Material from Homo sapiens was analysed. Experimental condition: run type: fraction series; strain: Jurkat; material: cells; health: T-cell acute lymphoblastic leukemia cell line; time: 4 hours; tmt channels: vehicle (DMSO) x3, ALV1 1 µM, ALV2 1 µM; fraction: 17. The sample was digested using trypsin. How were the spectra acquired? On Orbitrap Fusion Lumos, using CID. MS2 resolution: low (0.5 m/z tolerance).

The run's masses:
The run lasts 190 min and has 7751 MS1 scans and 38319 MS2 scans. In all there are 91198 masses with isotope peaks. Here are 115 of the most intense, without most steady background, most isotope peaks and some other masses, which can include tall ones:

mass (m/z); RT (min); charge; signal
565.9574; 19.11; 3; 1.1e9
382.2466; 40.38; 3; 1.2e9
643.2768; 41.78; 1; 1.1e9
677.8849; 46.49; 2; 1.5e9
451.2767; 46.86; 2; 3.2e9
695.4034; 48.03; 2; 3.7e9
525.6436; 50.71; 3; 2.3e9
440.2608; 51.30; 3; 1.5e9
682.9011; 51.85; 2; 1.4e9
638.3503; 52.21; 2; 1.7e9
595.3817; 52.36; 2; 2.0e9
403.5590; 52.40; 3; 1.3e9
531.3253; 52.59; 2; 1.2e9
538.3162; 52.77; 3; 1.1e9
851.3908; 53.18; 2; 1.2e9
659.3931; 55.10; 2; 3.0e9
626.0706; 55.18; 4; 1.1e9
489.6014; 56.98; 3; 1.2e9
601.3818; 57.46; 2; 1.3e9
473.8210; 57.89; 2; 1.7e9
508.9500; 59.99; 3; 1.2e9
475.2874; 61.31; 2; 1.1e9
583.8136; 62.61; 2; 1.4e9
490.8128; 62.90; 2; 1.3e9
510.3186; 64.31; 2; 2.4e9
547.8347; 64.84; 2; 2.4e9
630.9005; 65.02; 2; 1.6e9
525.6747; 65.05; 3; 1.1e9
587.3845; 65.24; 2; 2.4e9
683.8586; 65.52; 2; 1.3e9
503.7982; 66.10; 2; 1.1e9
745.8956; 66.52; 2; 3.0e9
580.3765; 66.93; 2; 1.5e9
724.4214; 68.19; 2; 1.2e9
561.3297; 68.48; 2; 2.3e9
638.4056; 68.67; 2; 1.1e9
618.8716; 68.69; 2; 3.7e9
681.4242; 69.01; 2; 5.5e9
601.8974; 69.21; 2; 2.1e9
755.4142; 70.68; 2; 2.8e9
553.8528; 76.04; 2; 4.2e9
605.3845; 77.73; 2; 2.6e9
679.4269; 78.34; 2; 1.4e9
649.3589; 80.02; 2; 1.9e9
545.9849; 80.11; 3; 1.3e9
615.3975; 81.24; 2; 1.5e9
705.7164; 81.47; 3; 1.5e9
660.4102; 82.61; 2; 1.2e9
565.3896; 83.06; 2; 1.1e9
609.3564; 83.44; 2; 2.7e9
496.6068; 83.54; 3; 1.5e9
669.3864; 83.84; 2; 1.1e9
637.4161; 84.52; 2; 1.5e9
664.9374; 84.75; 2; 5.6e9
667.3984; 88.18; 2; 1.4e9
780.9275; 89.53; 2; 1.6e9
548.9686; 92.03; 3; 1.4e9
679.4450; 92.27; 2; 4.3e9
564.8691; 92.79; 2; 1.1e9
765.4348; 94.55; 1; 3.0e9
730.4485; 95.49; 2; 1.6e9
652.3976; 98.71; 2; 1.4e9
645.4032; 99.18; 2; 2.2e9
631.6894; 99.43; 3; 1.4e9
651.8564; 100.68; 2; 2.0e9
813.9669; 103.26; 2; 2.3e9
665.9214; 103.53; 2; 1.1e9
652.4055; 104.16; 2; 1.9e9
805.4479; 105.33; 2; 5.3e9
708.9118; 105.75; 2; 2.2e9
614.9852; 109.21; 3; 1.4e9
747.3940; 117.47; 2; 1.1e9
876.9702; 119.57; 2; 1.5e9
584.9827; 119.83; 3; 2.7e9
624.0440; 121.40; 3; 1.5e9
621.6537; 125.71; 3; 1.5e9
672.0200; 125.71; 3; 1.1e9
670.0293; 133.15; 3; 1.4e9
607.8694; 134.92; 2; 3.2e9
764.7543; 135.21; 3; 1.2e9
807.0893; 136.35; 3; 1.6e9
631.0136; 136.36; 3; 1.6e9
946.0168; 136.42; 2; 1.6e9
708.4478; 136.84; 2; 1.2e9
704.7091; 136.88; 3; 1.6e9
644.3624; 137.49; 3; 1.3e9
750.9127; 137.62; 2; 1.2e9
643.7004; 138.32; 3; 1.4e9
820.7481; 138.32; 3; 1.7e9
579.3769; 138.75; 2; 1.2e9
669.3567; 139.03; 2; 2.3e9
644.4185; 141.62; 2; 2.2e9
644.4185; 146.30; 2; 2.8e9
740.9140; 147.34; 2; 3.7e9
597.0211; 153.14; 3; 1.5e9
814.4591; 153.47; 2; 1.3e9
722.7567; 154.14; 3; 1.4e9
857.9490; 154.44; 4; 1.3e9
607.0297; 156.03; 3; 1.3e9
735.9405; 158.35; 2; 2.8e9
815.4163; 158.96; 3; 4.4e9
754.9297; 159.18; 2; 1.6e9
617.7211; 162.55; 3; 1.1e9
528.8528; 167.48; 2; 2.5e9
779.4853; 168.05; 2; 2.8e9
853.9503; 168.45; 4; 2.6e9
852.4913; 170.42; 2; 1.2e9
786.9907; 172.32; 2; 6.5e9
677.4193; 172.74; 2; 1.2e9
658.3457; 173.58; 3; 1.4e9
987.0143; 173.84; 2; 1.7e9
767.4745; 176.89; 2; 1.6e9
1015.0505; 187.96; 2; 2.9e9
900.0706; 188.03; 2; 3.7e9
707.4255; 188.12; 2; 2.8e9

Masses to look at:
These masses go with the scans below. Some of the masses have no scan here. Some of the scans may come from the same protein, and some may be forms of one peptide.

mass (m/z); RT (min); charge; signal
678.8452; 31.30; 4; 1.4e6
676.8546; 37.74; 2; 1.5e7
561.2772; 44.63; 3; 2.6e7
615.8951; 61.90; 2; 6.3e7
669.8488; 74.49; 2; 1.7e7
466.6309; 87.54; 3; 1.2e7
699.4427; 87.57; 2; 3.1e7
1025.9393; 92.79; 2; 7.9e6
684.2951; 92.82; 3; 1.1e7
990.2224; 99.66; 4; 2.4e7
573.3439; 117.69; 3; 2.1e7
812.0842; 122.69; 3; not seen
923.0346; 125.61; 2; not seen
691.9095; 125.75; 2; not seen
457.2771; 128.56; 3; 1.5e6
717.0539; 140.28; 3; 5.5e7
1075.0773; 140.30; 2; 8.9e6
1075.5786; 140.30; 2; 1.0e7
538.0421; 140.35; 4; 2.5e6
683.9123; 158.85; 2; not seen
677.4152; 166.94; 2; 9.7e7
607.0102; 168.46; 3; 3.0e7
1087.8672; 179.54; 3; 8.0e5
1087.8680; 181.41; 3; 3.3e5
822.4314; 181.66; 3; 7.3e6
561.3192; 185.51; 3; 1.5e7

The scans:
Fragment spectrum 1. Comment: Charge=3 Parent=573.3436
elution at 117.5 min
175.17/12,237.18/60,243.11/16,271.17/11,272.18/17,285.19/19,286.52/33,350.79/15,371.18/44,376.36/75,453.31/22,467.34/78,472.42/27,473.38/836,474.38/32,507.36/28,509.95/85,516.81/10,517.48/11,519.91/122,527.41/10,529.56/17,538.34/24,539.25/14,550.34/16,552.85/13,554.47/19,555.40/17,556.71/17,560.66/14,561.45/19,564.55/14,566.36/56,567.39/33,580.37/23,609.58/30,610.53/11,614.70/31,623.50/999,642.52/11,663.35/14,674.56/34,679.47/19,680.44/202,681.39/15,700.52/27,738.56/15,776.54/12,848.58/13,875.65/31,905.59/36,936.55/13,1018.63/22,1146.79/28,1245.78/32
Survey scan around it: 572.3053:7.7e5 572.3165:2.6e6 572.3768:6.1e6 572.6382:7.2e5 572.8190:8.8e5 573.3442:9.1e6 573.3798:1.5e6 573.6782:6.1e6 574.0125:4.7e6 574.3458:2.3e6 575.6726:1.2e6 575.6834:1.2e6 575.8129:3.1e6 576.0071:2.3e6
Possible peptides:
1) NQQPVLPAGLQVPK[TMT6plex], probability 99%
Source protein: Exosome complex component 10 (EXOSC10, Q01780)
Fragment ions:
- 623.50: b12^2+
- 473.38: y2
- 680.44: b6
- 519.91: y8^2+
- 509.95: b10^2+
- 376.36: y1
- 237.18: y2^2+
- 371.18: b3
- 905.59: b9
- 674.56: y11^2+
- 474.38: y2 isotope
- 1245.78: b12
- 1146.79: b11
- 700.52: y4
- 453.31: b9^2+
- 1018.63: b10
- 681.39: b6 isotope
- 848.58: b8

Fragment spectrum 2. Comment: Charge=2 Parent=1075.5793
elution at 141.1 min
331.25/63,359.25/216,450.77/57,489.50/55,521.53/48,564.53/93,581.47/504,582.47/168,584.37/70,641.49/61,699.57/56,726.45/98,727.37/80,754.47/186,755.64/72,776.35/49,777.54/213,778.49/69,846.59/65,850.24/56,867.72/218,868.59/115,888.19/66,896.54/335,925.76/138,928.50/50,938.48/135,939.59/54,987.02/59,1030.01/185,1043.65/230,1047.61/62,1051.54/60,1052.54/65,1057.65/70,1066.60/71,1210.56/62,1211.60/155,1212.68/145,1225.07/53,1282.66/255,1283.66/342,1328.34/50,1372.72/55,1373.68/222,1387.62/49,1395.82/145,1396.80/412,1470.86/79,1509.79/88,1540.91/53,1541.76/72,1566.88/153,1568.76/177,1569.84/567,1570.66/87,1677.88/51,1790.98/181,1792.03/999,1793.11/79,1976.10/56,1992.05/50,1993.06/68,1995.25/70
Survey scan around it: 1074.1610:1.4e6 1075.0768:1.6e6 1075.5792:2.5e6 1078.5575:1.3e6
Possible peptides:
1) [TMT6plex]-EPQGIIAC[Carbamidomethyl]C[Carbamidomethyl]N[Deamidated]PVPPLVR, probability 80%
2) [TMT6plex]-EPQGIIAC[Carbamidomethyl]C[Carbamidomethyl]NPVPPLVR isolated at M+1, probability 10%
Source protein: Exosome complex component 10 (EXOSC10, Q01780)
Fragment ions, taking the likeliest candidate:
- 1792.03: y16
- 1569.84: b12
- 581.47: y5
- 1396.80: y12
- 1283.66: y11
- 896.54: y16^2+
- 1373.68: b10
- 867.72: b6
- 359.25: b1
- 777.54: y7
- 754.47: b5
- 582.47: y5 isotope
- 1566.88: y14
- 1212.68: y10
- 938.48: b7
- 868.59: b6 isotope
- 726.45: a5
- 1509.79: y13
- 1570.66: b12 isotope
- 1470.86: b11
- 1793.11: y16 isotope
- 1541.76: a12
- 1066.60: precursor-H2O^2+
- 584.37: b3
- 778.49: y7 isotope
- 1052.54: y9
- 331.25: a1
- 641.49: b4
- 1976.10: b16
- 939.59: b7 isotope
- 1677.88: y15-NH3

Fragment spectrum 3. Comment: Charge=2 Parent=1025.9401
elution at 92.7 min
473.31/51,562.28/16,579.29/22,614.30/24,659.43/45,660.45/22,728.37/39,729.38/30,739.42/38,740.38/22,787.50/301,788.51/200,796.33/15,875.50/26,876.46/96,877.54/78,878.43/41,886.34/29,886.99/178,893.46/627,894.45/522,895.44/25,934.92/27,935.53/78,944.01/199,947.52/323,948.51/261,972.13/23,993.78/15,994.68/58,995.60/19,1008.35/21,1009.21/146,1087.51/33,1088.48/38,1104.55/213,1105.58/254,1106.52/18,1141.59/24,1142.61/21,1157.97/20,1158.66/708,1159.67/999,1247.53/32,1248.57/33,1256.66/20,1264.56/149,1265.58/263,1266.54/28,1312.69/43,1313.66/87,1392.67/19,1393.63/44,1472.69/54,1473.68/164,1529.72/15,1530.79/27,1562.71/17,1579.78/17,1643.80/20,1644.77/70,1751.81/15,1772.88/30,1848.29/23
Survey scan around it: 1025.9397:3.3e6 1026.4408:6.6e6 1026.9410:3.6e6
Possible peptides:
1) [TMT6plex]-AGDWQC[Carbamidomethyl]PNPGC[Carbamidomethyl]GNQNF, probability 99%
Source protein: RNA-binding protein EWS (EWSR1, Q01844)
Fragment ions:
- 1158.66: b8
- 893.46: y8
- 947.52: b6
- 787.50: b5
- 1104.55: y10
- 1264.56: y11
- 876.46: y8-NH3
- 1472.69: b11
- 473.31: b3
- 659.43: b4
- 1312.69: b10
- 739.42: y6
- 1087.51: y10-NH3
- 1247.53: y11-NH3
- 875.50: y8-H2O
- 1141.59: b8-NH3
- 660.45: b4 isotope
- 579.29: y5
- 740.38: y6 isotope
- 1142.61: b8-NH3 isotope
- 1643.80: b13
- 1392.67: y12
- 562.28: y5-NH3
- 796.33: y7
- 1529.72: b12

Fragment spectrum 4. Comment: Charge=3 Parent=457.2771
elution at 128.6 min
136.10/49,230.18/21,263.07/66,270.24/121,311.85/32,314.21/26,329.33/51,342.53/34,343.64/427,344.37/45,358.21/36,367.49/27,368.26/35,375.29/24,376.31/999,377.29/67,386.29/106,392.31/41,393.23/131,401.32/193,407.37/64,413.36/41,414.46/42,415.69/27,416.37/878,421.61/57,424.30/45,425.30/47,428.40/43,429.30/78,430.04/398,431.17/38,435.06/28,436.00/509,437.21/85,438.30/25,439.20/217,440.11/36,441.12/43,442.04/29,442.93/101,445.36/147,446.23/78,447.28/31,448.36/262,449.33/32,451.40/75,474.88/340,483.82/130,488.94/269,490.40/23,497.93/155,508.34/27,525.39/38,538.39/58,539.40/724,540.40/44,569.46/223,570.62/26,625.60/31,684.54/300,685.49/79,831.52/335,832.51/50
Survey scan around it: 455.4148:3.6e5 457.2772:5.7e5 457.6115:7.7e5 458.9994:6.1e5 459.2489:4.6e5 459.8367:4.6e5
Possible peptides:
1) [TMT6plex]-LLLDM[Oxidation]YK[TMT6plex], probability 98%
Source protein: E3 ubiquitin-protein ligase BRE1B (RNF40, O75150)
Fragment ions:
- 376.31: y1
- 416.37: b5^2+
- 539.40: y2
- 343.64: y3^2+
- 831.52: b5
- 684.54: b4
- 488.94: b6-H2O^2+
- 569.46: b3
- 401.32: y4^2+
- 497.93: b6^2+
- 270.24: y2^2+
- 685.49: b4 isotope
- 377.29: y1 isotope
- 832.51: b5 isotope
- 136.10: imm(Y)
- 540.40: y2 isotope
- 428.40: a2
- 570.62: b3 isotope

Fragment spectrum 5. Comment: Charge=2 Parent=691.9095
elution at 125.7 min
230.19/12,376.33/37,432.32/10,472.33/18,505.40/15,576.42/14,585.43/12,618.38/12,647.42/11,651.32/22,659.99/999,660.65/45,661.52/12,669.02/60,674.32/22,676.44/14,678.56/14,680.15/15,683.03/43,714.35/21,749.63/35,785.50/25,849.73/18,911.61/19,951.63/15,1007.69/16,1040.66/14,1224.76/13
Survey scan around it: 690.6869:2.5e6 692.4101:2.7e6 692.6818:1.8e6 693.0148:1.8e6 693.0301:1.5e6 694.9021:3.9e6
Possible peptides:
1) [TMT6plex]-LELM[Oxidation]FQK[TMT6plex], probability 90%
Source protein: Spindle and kinetochore-associated protein 2 (SKA2, Q8WVK7)
Fragment ions:
- 683.03: precursor-H2O^2+
- 376.33: y1
- 651.32: y3
- 714.35: b4-H2O
- 472.33: b2
- 585.43: b3

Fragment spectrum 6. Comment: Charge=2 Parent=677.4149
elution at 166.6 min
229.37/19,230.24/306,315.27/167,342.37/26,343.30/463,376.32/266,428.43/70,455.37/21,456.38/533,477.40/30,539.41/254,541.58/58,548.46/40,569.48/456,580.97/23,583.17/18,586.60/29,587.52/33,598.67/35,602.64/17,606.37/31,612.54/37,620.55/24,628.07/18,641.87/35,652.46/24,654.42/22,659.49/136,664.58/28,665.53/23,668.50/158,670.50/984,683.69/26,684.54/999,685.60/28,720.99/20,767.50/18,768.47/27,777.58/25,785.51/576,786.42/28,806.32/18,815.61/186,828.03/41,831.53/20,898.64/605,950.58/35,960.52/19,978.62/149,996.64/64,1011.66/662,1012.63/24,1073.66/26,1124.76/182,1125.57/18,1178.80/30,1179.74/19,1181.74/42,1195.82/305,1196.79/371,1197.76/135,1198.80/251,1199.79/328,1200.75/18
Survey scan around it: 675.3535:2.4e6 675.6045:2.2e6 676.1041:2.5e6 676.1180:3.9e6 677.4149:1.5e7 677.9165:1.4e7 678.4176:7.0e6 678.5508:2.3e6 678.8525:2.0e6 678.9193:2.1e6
Compared with scan 4, the neutral mass is about 15.99 Da lighter. The peaks in common include scan 4's b3, b4, y1 and y2. Moved by the same mass: that scan's b5 to 815.61.
Possible peptides:
1) [TMT6plex]-LLLDMYK[TMT6plex], probability 99%
Source protein: E3 ubiquitin-protein ligase BRE1B (RNF40, O75150)
Fragment ions:
- 684.54: b4
- 670.50: y3
- 1011.66: y6
- 898.64: y5
- 785.51: y4
- 456.38: b2
- 343.30: b1
- 569.48: b3
- 376.32: y1
- 539.41: y2
- 815.61: b5
- 315.27: a1
- 668.50: precursor-H2O^2+
- 978.62: b6
- 428.43: a2
- 541.58: a3
- 786.42: y4 isotope
- 685.60: b4 isotope
- 768.47: y4-NH3
- 1012.63: y6 isotope
- 652.46: y3-H2O
- 767.50: y4-H2O

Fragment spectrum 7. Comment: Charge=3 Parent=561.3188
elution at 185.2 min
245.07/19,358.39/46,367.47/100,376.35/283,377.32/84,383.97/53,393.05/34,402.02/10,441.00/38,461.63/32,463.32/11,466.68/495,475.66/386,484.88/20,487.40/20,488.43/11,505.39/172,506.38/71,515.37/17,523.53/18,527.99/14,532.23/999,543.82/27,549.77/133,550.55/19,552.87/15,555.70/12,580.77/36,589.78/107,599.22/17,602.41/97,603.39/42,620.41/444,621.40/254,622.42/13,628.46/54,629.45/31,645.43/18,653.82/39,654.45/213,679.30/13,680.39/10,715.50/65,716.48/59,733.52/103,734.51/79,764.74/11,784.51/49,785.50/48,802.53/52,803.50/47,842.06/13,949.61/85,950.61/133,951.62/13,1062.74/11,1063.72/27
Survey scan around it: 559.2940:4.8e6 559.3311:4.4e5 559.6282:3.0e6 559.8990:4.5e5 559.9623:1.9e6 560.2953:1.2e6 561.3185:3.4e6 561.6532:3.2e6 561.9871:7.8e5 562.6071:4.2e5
Possible peptides:
1) [TMT6plex]-ADVLSSFLDEK[TMT6plex], probability 99%
Source protein: Pseudouridylate synthase PUS7L (PUS7L, Q9H0K6)
Fragment ions:
- 532.23: b8^2+
- 466.68: b7-H2O^2+
- 620.41: y3
- 475.66: b7^2+
- 376.35: y1
- 505.39: y2
- 950.61: y6-NH3
- 589.78: b9^2+
- 733.52: y4
- 367.47: y4^2+
- 602.41: y3-H2O
- 949.61: b7
- 377.32: y1 isotope
- 506.38: y2 isotope
- 628.46: b4
- 802.53: b6
- 784.51: b6-H2O
- 653.82: b10^2+
- 441.00: y5^2+
- 951.62: y6-NH3 isotope

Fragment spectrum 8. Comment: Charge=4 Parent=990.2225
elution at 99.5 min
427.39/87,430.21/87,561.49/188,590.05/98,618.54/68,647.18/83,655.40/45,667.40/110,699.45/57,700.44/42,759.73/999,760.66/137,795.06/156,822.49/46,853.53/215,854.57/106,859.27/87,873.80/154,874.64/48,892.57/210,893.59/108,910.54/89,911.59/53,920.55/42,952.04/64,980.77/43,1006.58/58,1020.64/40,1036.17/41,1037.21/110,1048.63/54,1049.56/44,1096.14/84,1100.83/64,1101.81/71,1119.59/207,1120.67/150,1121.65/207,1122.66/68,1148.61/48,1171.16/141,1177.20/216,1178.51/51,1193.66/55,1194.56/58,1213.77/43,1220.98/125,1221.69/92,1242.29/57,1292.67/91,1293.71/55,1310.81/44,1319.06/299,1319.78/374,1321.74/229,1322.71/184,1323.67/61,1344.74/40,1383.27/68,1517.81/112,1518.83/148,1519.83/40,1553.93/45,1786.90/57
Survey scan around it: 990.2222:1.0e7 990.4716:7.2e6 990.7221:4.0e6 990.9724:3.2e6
Possible peptides: no peptide assigned

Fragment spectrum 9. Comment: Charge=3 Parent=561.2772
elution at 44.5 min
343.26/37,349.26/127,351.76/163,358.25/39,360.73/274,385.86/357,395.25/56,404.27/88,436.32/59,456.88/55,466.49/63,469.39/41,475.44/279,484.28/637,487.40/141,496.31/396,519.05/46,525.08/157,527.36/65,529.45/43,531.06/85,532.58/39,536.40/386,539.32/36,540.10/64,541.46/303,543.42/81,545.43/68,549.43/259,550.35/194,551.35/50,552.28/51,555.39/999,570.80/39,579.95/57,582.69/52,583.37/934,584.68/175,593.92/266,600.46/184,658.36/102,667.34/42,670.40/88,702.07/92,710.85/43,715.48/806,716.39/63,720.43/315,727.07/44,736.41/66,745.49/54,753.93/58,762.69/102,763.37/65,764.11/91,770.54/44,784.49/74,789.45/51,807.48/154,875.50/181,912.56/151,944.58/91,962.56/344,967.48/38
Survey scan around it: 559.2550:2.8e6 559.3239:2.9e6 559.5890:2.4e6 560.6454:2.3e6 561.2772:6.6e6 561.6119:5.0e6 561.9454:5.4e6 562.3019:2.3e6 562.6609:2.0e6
Possible peptides:
1) [TMT6plex]-LGSLDC[Carbamidomethyl]SHSFSSR, probability 99%
Source protein: Trinucleotide repeat-containing gene 6A protein (TNRC6A, Q8NDV7)
Fragment ions:
- 555.39: precursor-H2O^3+
- 583.37: y5
- 715.48: b5
- 484.28: y8^2+
- 496.31: y4
- 962.56: b7
- 720.43: y6
- 541.46: b8-H2O^2+ or y9^2+
- 475.44: y8-H2O^2+
- 360.73: y6^2+
- 593.92: b9^2+
- 600.46: b4
- 875.50: b6
- 351.76: y6-H2O^2+
- 807.48: y7
- 487.40: b3
- 349.26: y3
- 658.36: b10-H2O^2+
- 702.07: b11-H2O^2+
- 944.58: b7-H2O
- 404.27: y7^2+
- 670.40: y12^2+
- 716.39: b5 isotope
- 789.45: y7-H2O
- 469.39: b3-H2O
- 967.48: y8
- 343.26: b1

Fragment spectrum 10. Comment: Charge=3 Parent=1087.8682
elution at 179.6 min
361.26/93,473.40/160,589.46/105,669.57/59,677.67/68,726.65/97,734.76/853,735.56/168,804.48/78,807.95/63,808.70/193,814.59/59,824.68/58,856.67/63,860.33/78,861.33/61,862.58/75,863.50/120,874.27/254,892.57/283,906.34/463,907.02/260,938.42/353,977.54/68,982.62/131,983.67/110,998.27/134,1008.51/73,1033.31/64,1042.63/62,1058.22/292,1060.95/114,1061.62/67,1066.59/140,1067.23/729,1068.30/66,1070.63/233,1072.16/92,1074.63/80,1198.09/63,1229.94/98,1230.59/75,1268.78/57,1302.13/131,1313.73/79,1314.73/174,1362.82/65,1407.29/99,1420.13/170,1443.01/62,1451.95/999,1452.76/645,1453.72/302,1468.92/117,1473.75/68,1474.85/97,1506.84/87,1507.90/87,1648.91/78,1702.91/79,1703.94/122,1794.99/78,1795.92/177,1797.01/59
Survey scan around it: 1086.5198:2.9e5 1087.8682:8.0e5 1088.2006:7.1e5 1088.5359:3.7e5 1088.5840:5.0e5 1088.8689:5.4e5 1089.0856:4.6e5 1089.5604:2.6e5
Possible peptides:
1) [TMT6plex]-RPLWESGPTVDM[Oxidation]PVPSSFNDISQDWR, probability 90%
Source protein: Beta-glucuronidase (GUSB, P08236)
Fragment ions:
- 734.76: b11^2+
- 906.34: b14^2+
- 998.27: b16^2+
- 1229.94: b20^2+
- 726.65: y12^2+
- 361.26: y2
- 804.48: y6
- 1794.99: y15
- 856.67: b13^2+
- 807.95: b12^2+
- 824.68: y14^2+

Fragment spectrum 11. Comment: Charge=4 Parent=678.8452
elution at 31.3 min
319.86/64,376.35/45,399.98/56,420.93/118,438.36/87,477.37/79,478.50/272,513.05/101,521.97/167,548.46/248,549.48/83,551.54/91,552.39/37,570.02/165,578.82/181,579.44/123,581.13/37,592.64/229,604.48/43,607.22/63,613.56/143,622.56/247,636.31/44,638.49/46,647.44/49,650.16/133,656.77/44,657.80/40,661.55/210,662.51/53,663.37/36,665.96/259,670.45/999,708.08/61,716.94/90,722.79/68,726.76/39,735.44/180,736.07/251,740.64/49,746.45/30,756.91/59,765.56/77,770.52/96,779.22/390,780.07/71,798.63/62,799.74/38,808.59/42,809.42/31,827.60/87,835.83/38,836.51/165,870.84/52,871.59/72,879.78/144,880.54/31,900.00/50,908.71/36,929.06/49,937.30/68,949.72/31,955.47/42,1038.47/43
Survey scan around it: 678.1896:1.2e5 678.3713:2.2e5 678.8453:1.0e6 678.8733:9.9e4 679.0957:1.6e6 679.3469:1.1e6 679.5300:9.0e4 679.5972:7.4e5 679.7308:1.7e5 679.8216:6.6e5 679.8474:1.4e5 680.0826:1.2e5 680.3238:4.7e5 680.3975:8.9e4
Possible peptides:
1) [TMT6plex]-AHLSSDDSNSNGDSAQVHIATK[TMT6plex], probability 99%
Source protein: A-kinase anchor protein 11 (AKAP11, Q9UKA4)
Fragment ions:
- 670.45: b11-H2O^2+
- 779.22: y13^2+
- 478.50: b7^2+
- 548.46: y3
- 622.56: b10^2+
- 592.64: y9^2+
- 661.55: y4
- 578.82: b9^2+
- 735.44: y12^2+
- 521.97: b8^2+
- 879.78: y15^2+
- 650.16: y10^2+
- 420.93: b6^2+
- 551.54: b3
- 438.36: b2
- 549.48: y3 isotope
- 477.37: y2
- 765.56: b13^2+
- 798.63: y5
- 708.08: b12^2+
- 662.51: y4 isotope
- 638.49: b4
- 376.35: y1
- 955.47: b7
- 799.74: y5 isotope
- 552.39: b3 isotope
- 908.71: b16^2+

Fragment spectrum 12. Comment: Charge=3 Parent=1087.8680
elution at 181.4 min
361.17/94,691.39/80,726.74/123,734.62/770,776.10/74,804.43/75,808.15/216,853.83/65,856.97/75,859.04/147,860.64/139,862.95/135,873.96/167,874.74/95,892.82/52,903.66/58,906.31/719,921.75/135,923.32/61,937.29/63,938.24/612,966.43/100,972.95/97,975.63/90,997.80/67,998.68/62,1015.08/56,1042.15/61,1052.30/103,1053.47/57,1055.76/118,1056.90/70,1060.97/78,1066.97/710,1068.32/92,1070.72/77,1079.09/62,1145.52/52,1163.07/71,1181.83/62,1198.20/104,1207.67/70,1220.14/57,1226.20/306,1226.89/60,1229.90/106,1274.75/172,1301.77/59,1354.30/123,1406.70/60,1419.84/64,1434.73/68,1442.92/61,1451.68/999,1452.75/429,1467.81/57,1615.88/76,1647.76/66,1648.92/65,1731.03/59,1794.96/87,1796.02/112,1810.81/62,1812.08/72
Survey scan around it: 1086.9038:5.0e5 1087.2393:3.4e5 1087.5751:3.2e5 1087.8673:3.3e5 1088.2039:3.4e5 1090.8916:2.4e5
The same precursor as scan 10, but 2 min later. Shared peaks include that scan's b11^2+, b12^2+, b14^2+, b20^2+, y2, y6, y12^2+ and y15.
Possible peptides:
1) [TMT6plex]-RPLWESGPTVDM[Oxidation]PVPSSFNDISQDWR, probability 90%
Source protein: Beta-glucuronidase (GUSB, P08236)
Fragment ions:
- 1451.68: y12
- 734.62: b11^2+
- 906.31: b14^2+
- 1452.75: y12 isotope
- 808.15: b12^2+
- 726.74: y12^2+
- 1055.76: y18^2+ or b7
- 1796.02: y15 isotope
- 1229.90: b20^2+
- 361.17: y2
- 1794.96: y15
- 691.39: y5
- 804.43: y6
- 776.10: y13^2+
- 1163.07: b19-H2O^2+
- 1434.73: y12-NH3
- 1647.76: y14
- 1648.92: y14 isotope
- 1810.81: b14
- 1467.81: b11

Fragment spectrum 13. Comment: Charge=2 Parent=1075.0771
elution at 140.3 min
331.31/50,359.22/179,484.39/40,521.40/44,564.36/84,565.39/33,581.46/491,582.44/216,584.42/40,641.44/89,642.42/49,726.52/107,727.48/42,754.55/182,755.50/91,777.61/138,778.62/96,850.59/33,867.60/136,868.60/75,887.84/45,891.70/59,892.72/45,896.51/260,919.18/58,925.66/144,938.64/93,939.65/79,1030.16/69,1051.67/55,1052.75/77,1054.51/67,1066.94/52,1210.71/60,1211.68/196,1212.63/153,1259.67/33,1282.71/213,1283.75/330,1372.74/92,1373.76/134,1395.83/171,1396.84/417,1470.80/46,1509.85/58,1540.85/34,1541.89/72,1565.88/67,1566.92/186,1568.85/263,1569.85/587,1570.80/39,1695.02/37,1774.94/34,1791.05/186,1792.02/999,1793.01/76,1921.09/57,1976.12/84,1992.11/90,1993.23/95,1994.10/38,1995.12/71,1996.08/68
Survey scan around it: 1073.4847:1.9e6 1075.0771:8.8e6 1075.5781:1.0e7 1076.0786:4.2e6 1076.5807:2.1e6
Possible peptides:
1) [TMT6plex]-EPQGIIAC[Carbamidomethyl]C[Carbamidomethyl]NPVPPLVR, probability 99%
Source protein: Exosome complex component 10 (EXOSC10, Q01780)
Fragment ions:
- 581.46: y5
- 1568.85: b12
- 582.44: y5 isotope
- 1282.71: y11
- 1211.68: y10
- 1791.05: y16
- 754.55: b5
- 359.22: b1
- 1395.83: y12
- 1212.63: y10 isotope
- 777.61: y7
- 867.60: b6
- 726.52: a5
- 938.64: b7
- 1372.74: b10
- 755.50: b5 isotope
- 641.44: b4
- 564.36: y5-NH3
- 868.60: b6 isotope
- 1565.88: y14
- 891.70: y8
- 1051.67: y9
- 331.31: a1
- 642.42: b4 isotope
- 484.39: y4
- 584.42: b3
- 1540.85: a12
- 850.59: b6-NH3
- 565.39: y5-NH3 isotope

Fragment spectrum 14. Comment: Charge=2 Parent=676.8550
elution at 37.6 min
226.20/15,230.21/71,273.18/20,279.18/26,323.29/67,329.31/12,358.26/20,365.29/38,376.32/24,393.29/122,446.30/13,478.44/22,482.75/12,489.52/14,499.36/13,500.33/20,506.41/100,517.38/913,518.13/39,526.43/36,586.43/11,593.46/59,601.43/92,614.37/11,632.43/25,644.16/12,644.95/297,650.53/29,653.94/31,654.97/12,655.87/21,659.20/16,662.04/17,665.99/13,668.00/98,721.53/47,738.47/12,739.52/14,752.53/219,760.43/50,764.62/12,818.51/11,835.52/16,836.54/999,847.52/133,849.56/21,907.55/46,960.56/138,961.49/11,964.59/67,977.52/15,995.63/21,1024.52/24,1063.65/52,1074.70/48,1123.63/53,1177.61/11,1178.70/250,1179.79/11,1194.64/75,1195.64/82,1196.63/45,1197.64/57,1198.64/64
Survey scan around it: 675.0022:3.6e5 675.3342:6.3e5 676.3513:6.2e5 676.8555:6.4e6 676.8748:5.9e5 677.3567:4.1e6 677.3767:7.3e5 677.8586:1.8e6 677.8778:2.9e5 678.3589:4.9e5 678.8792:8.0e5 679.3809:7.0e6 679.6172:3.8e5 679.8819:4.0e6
Possible peptides:
1) [TMT6plex]-YLSGADAGVDR, probability 99%
Source protein: BUD13 homolog (BUD13, Q9BRD0)
Fragment ions:
- 836.54: b6
- 517.38: y5
- 1178.70: b10
- 960.56: y10
- 847.52: y9
- 393.29: b1
- 506.41: b2
- 668.00: precursor-H2O^2+
- 964.59: b8
- 593.46: b3
- 1063.65: b9
- 760.43: y8
- 721.53: b5
- 907.55: b7
- 365.29: a1
- 650.53: b4
- 478.44: a2
- 273.18: y2-NH3
- 446.30: y4
- 961.49: y10 isotope
- 1179.79: b10 isotope

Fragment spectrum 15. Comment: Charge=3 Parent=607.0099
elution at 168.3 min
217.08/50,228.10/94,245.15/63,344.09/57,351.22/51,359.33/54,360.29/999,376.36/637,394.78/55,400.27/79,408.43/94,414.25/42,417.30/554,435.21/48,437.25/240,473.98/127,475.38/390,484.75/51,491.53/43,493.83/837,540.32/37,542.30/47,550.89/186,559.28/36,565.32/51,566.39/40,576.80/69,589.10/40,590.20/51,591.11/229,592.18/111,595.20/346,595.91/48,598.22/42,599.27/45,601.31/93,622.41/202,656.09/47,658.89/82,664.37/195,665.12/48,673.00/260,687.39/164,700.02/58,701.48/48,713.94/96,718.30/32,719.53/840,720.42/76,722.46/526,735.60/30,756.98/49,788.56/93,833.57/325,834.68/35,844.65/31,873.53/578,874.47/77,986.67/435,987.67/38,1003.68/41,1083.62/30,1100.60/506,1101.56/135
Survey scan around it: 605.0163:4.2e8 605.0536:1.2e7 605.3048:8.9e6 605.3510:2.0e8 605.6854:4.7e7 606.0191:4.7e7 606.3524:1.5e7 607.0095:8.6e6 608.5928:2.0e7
Possible peptides:
1) [TMT6plex]-QEEAWINPFVK[TMT6plex], probability 99%
Source protein: Trinucleotide repeat-containing gene 6A protein (TNRC6A, Q8NDV7)
Fragment ions:
- 360.29: y4^2+
- 719.53: y4
- 493.83: b6^2+
- 376.36: y1
- 873.53: b5
- 417.30: y5^2+
- 722.46: b10^2+
- 1100.60: b7
- 986.67: b6
- 475.38: y2
- 833.57: y5
- 673.00: b9^2+
- 437.25: b5^2+
- 622.41: y3
- 550.89: b7^2+
- 687.39: b4
- 1101.56: b7 isotope
- 473.98: y6^2+
- 601.31: precursor-H2O^3+
- 874.47: b5 isotope
- 720.42: y4 isotope
- 359.33: y1-NH3
- 701.48: y4-H2O
- 987.67: b6 isotope
- 834.68: y5 isotope
- 1083.62: b7-NH3

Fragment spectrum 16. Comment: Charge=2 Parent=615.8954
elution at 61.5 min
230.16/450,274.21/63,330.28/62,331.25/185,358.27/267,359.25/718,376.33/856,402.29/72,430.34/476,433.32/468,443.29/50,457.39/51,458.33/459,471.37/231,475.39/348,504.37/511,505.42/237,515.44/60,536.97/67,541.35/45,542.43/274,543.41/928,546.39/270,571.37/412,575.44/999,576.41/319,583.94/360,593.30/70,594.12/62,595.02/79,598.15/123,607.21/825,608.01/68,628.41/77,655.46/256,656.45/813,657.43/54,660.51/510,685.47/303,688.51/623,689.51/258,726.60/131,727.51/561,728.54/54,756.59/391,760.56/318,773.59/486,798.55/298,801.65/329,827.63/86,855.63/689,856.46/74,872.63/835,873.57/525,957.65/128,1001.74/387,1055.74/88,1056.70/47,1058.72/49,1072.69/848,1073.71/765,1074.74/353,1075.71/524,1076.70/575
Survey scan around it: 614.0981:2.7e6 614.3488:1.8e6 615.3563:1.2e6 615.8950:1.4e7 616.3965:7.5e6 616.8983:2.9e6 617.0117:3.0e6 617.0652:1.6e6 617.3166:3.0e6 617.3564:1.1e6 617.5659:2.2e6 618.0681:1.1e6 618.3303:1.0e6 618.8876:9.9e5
Possible peptides:
1) [TMT6plex]-EALIAAGK[TMT6plex], probability 98%
Source protein: Lysine-specific demethylase 6A (KDM6A, O15550)
Fragment ions:
- 575.44: y4
- 543.41: b3
- 376.33: y1
- 872.63: y7
- 607.21: precursor-H2O^2+
- 656.45: b4
- 359.25: b1
- 855.63: b7
- 688.51: y5
- 727.51: b5
- 873.57: y7 isotope
- 504.37: y3
- 430.34: b2
- 433.32: y2
- 801.65: y6
- 576.41: y4 isotope
- 798.55: b6
- 358.27: y1-H2O
- 689.51: y5 isotope
- 331.25: a1
- 827.63: a7
- 628.41: a4
- 856.46: b7 isotope
- 402.29: a2
- 515.44: a3
- 657.43: b4 isotope
- 728.54: b5 isotope

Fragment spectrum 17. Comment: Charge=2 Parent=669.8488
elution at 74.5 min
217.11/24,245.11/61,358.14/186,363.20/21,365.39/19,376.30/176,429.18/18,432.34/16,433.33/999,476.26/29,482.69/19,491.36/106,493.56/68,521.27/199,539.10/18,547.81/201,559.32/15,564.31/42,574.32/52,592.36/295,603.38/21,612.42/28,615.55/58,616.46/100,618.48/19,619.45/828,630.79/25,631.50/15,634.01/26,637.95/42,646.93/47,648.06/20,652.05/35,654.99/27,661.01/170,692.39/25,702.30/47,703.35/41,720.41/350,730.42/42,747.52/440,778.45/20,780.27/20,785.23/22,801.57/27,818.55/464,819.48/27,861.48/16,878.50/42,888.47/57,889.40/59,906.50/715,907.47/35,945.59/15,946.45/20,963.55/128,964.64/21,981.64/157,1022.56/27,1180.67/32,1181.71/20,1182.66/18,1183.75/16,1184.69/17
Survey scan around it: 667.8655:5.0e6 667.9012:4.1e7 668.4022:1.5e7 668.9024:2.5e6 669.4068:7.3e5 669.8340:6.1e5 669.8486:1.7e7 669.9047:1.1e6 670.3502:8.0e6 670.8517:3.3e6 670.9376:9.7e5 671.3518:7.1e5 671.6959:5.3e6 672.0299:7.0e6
Possible peptides:
1) DELYAQWGK[TMT6plex], probability 99%
Source protein: BUD13 homolog (BUD13, Q9BRD0)
Fragment ions:
- 433.33: y2
- 619.45: y3
- 906.50: b7
- 818.55: y5
- 747.52: y4
- 720.41: b6
- 592.36: b5
- 547.81: y7^2+
- 521.27: b4
- 358.14: b3
- 376.30: y1
- 661.01: precursor-H2O^2+
- 981.64: y6
- 963.55: b8
- 491.36: y6^2+
- 245.11: b2
- 889.40: b7-NH3
- 888.47: b7-H2O
- 574.32: b5-H2O
- 702.30: b6-H2O
- 730.42: y4-NH3
- 878.50: a7
- 564.31: a5
- 907.47: b7 isotope
- 612.42: y8^2+
- 801.57: y5-NH3
- 819.48: y5 isotope
- 692.39: a6
- 217.11: a2
- 946.45: b8-NH3

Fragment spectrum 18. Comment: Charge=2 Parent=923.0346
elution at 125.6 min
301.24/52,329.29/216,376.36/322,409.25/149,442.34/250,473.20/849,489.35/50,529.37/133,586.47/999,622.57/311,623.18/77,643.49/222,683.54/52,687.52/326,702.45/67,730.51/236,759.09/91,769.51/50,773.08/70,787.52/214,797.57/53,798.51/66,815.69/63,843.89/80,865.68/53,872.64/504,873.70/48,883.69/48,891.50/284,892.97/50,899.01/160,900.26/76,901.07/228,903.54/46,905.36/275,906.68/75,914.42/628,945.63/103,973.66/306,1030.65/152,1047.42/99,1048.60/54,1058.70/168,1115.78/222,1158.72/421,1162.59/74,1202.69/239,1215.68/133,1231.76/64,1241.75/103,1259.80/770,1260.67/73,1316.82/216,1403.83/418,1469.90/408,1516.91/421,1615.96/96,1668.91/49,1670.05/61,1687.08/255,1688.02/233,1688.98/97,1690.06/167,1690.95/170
Possible peptides:
1) [TMT6plex]-VLSNSGWGQTPIK[TMT6plex], probability 99%
Source protein: Trinucleotide repeat-containing gene 6A protein (TNRC6A, Q8NDV7)
Fragment ions:
- 586.47: y3
- 1259.80: b10
- 914.42: precursor-H2O^2+
- 872.64: y6
- 1158.72: b9
- 1516.91: y12
- 1403.83: y11
- 1469.90: b12
- 687.52: y4
- 376.36: y1
- 973.66: b7
- 442.34: b2
- 1202.69: y9
- 730.51: b5
- 643.49: b4
- 1115.78: y8
- 1316.82: y10
- 329.29: b1
- 787.52: b6
- 1058.70: y7
- 1030.65: b8
- 529.37: b3
- 945.63: a7
- 1241.75: b10-H2O
- 759.09: y12^2+
- 1260.67: b10 isotope
- 798.51: y5-NH3
- 1231.76: a10
- 815.69: y5
- 797.57: y5-H2O
- 301.24: a1
- 769.51: b6-H2O
- 489.35: y2
- 873.70: y6 isotope

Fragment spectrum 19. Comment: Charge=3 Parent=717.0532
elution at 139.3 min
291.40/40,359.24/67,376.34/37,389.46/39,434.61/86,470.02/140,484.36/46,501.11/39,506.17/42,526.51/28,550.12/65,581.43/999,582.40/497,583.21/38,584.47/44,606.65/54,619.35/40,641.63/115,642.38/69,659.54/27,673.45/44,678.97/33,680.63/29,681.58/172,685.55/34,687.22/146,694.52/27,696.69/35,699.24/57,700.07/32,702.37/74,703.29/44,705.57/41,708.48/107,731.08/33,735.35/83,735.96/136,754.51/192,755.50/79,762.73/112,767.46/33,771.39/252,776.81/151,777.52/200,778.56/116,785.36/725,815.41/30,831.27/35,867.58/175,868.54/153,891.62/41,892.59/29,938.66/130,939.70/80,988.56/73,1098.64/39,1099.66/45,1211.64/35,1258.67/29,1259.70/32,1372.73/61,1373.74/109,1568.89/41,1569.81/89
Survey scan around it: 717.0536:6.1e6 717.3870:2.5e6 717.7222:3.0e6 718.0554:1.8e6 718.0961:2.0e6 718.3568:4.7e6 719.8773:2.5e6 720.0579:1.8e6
Same neutral mass as scan 13, in a different charge state. Shared peaks include that scan's b7, b10, b12, y4, y5, y7, y8 and y10.
Possible peptides:
1) [TMT6plex]-EPQGIIAC[Carbamidomethyl]C[Carbamidomethyl]NPVPPLVR, probability 99%
Source protein: Exosome complex component 10 (EXOSC10, Q01780)
Fragment ions:
- 581.43: y5
- 785.36: b12^2+
- 582.40: y5 isotope
- 777.52: y7
- 754.51: b5
- 867.58: b6
- 687.22: b10^2+
- 470.02: b7^2+
- 938.66: b7
- 778.56: y7 isotope
- 434.61: b6^2+
- 735.35: b11^2+
- 939.70: b7 isotope
- 755.50: b5 isotope
- 359.24: b1
- 1372.73: b10
- 606.65: y10^2+
- 484.36: y4
- 584.47: b3
- 1568.89: b12
- 891.62: y8
- 291.40: y5^2+
- 389.46: y7^2+
- 1098.64: b8
- 1211.64: y10
- 892.59: y8 isotope
- 680.63: y6
- 1258.67: b9
- 526.51: y9^2+

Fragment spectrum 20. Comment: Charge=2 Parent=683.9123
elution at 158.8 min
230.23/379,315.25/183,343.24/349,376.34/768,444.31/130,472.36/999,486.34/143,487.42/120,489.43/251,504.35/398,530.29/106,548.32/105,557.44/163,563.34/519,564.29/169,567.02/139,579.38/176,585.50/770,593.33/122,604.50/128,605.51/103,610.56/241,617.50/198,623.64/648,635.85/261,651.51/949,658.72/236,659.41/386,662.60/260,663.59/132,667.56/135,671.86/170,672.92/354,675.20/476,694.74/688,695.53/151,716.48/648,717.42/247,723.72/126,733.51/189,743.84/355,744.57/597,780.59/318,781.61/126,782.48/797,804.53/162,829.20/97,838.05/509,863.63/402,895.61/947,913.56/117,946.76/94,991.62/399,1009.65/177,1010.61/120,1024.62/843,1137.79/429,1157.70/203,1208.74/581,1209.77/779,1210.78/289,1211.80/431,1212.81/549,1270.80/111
Against scan 5, this peptide measures about 15.99 Da lighter. Recurring here: scan 5's b2, b3, y1 and y3.
Possible peptides:
1) [TMT6plex]-LELMFQK[TMT6plex], probability 99%
Source protein: Spindle and kinetochore-associated protein 2 (SKA2, Q8WVK7)
Fragment ions:
- 472.36: b2
- 651.51: y3
- 895.61: y5
- 1024.62: y6
- 782.48: y4
- 585.50: b3
- 376.34: y1
- 716.48: b4
- 675.20: precursor-H2O^2+
- 863.63: b5
- 991.62: b6
- 504.35: y2
- 343.24: b1
- 717.42: b4 isotope
- 315.25: a1
- 557.44: a3
- 486.34: y2-H2O
- 444.31: a2

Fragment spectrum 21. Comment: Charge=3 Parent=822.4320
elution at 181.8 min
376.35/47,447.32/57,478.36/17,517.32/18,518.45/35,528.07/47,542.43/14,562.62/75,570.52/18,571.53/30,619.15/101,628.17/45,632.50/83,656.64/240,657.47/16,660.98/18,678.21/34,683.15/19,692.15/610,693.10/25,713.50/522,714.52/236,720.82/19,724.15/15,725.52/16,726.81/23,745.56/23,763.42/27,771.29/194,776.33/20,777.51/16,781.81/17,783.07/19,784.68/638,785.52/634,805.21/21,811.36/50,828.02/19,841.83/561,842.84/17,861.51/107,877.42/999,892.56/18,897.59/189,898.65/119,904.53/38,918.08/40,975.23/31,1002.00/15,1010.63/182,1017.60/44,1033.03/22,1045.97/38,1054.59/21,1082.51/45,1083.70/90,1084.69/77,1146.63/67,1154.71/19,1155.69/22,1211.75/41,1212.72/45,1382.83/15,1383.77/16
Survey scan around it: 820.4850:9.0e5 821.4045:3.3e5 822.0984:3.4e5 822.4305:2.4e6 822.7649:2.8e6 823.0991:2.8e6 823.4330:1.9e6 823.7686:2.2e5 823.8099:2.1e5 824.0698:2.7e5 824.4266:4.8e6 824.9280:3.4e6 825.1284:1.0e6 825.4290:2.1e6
Possible peptides:
1) [TMT6plex]-AWHSEDVSLGAWLAPVDVQR, probability 99%
Source protein: Beta-1,3-galactosyltransferase 6 (B3GALT6, Q96L58)
Fragment ions:
- 877.42: b14^2+
- 784.68: y7
- 692.15: b11^2+
- 841.83: b13^2+
- 713.50: y6
- 656.64: b10^2+
- 714.52: y6 isotope
- 897.59: y8
- 898.65: y8 isotope
- 619.15: b9-H2O^2+
- 1083.70: y9
- 1084.69: y9 isotope
- 528.07: b7^2+
- 628.17: b9^2+
- 1211.75: y11
- 975.23: b16^2+
- 571.53: b8^2+
- 1054.59: b7
- 1154.71: y10

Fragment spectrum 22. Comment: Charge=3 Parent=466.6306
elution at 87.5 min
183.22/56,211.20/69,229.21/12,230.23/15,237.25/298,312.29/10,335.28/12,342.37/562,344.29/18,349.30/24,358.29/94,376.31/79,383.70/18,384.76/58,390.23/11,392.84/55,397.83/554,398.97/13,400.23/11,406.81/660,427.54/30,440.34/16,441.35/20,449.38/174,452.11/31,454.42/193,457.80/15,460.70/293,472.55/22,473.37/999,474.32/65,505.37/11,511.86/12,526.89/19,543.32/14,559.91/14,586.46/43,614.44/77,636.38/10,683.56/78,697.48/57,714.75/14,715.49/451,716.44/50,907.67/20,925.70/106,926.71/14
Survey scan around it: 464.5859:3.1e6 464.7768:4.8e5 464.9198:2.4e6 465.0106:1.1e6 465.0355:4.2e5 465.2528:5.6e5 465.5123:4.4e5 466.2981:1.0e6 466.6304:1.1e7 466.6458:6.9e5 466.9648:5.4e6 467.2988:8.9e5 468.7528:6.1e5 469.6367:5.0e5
Possible peptides:
1) [TMT6plex]-EALATPLPK[TMT6plex], probability 99%
Source protein: UPF0415 protein C7orf25 (C7orf25, Q9BPX7)
Fragment ions:
- 473.37: y2
- 406.81: b6^2+
- 342.37: y4^2+
- 397.83: b6-H2O^2+
- 715.49: b5
- 237.25: y2^2+
- 460.70: precursor-H2O^3+
- 454.42: b7-H2O^2+
- 925.70: b7
- 358.29: b5^2+ or y1-H2O
- 376.31: y1
- 683.56: y4
- 614.44: b4
- 474.32: y2 isotope
- 697.48: b5-H2O
- 392.84: y5^2+
- 716.44: b5 isotope
- 586.46: y3
- 349.30: b5-H2O^2+
- 926.71: b7 isotope

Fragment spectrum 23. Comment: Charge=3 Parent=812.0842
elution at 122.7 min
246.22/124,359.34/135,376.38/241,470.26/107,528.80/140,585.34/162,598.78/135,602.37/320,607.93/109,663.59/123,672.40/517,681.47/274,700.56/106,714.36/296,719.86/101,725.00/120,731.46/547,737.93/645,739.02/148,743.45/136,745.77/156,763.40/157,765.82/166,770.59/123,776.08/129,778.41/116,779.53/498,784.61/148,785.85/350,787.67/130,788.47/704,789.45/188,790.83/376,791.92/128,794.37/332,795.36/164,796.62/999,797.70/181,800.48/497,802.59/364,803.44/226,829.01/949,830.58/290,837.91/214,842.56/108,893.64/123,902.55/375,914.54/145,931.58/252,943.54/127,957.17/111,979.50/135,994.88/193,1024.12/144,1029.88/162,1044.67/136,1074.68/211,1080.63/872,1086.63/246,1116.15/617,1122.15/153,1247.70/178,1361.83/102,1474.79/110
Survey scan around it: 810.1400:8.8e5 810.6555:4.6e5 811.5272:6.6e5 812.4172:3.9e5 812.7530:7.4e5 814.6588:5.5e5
Possible peptides: no reliable match

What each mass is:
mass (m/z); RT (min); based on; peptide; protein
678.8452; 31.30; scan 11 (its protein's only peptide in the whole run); [TMT6plex]-AHLSSDDSNSNGDSAQVHIATK[TMT6plex]; AKAP11 (rests on one peptide)
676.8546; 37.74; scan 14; [TMT6plex]-YLSGADAGVDR; BUD13
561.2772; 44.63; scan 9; [TMT6plex]-LGSLDC[Carbamidomethyl]SHSFSSR; TNRC6A
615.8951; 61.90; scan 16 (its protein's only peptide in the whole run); [TMT6plex]-EALIAAGK[TMT6plex]; KDM6A (rests on one peptide)
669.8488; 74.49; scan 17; DELYAQWGK[TMT6plex]; BUD13
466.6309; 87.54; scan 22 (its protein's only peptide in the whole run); [TMT6plex]-EALATPLPK[TMT6plex]; C7orf25 (rests on one peptide)
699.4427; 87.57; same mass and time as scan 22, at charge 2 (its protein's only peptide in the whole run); [TMT6plex]-EALATPLPK[TMT6plex]; C7orf25 (rests on one peptide)
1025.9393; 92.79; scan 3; [TMT6plex]-AGDWQC[Carbamidomethyl]PNPGC[Carbamidomethyl]GNQNF; EWSR1
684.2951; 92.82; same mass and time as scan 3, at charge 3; [TMT6plex]-AGDWQC[Carbamidomethyl]PNPGC[Carbamidomethyl]GNQNF; EWSR1
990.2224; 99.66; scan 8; unassigned; -
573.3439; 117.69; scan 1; NQQPVLPAGLQVPK[TMT6plex]; EXOSC10
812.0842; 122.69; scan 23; unassigned; -
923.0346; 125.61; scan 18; [TMT6plex]-VLSNSGWGQTPIK[TMT6plex]; TNRC6A
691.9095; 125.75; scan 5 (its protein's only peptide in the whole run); [TMT6plex]-LELM[Oxidation]FQK[TMT6plex]; SKA2 (rests on one peptide)
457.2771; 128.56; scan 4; [TMT6plex]-LLLDM[Oxidation]YK[TMT6plex]; RNF40
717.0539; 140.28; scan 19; [TMT6plex]-EPQGIIAC[Carbamidomethyl]C[Carbamidomethyl]NPVPPLVR; EXOSC10
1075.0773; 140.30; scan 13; [TMT6plex]-EPQGIIAC[Carbamidomethyl]C[Carbamidomethyl]NPVPPLVR; EXOSC10
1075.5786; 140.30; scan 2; [TMT6plex]-EPQGIIAC[Carbamidomethyl]C[Carbamidomethyl]N[Deamidated]PVPPLVR (uncertain); EXOSC10
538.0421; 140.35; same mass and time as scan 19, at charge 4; [TMT6plex]-EPQGIIAC[Carbamidomethyl]C[Carbamidomethyl]NPVPPLVR; EXOSC10
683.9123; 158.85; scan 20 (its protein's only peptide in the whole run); [TMT6plex]-LELMFQK[TMT6plex]; SKA2 (rests on one peptide)
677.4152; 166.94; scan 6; [TMT6plex]-LLLDMYK[TMT6plex]; RNF40
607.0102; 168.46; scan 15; [TMT6plex]-QEEAWINPFVK[TMT6plex]; TNRC6A
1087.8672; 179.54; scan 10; [TMT6plex]-RPLWESGPTVDM[Oxidation]PVPSSFNDISQDWR; GUSB
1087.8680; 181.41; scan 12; [TMT6plex]-RPLWESGPTVDM[Oxidation]PVPSSFNDISQDWR; GUSB
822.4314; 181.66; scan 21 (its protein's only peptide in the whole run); [TMT6plex]-AWHSEDVSLGAWLAPVDVQR; B3GALT6 (rests on one peptide)
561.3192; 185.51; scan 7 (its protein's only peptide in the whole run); [TMT6plex]-ADVLSSFLDEK[TMT6plex]; PUS7L (rests on one peptide)

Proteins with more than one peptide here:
- Scans 1, 2, 13 and 19: 2 peptides of Exosome complex component 10 (EXOSC10, Q01780). These scans cover residues 137-150 and 547-563 of its 885 residues.
- Scans 9, 15 and 18: 3 peptides of Trinucleotide repeat-containing gene 6A protein (TNRC6A, Q8NDV7). These scans cover residues 717-729, 1196-1206 and 1882-1894 of its 1962 residues.
- Scans 14 and 17: 2 peptides of BUD13 homolog (BUD13, Q9BRD0). These scans cover residues 16-26 and 491-499 of its 619 residues.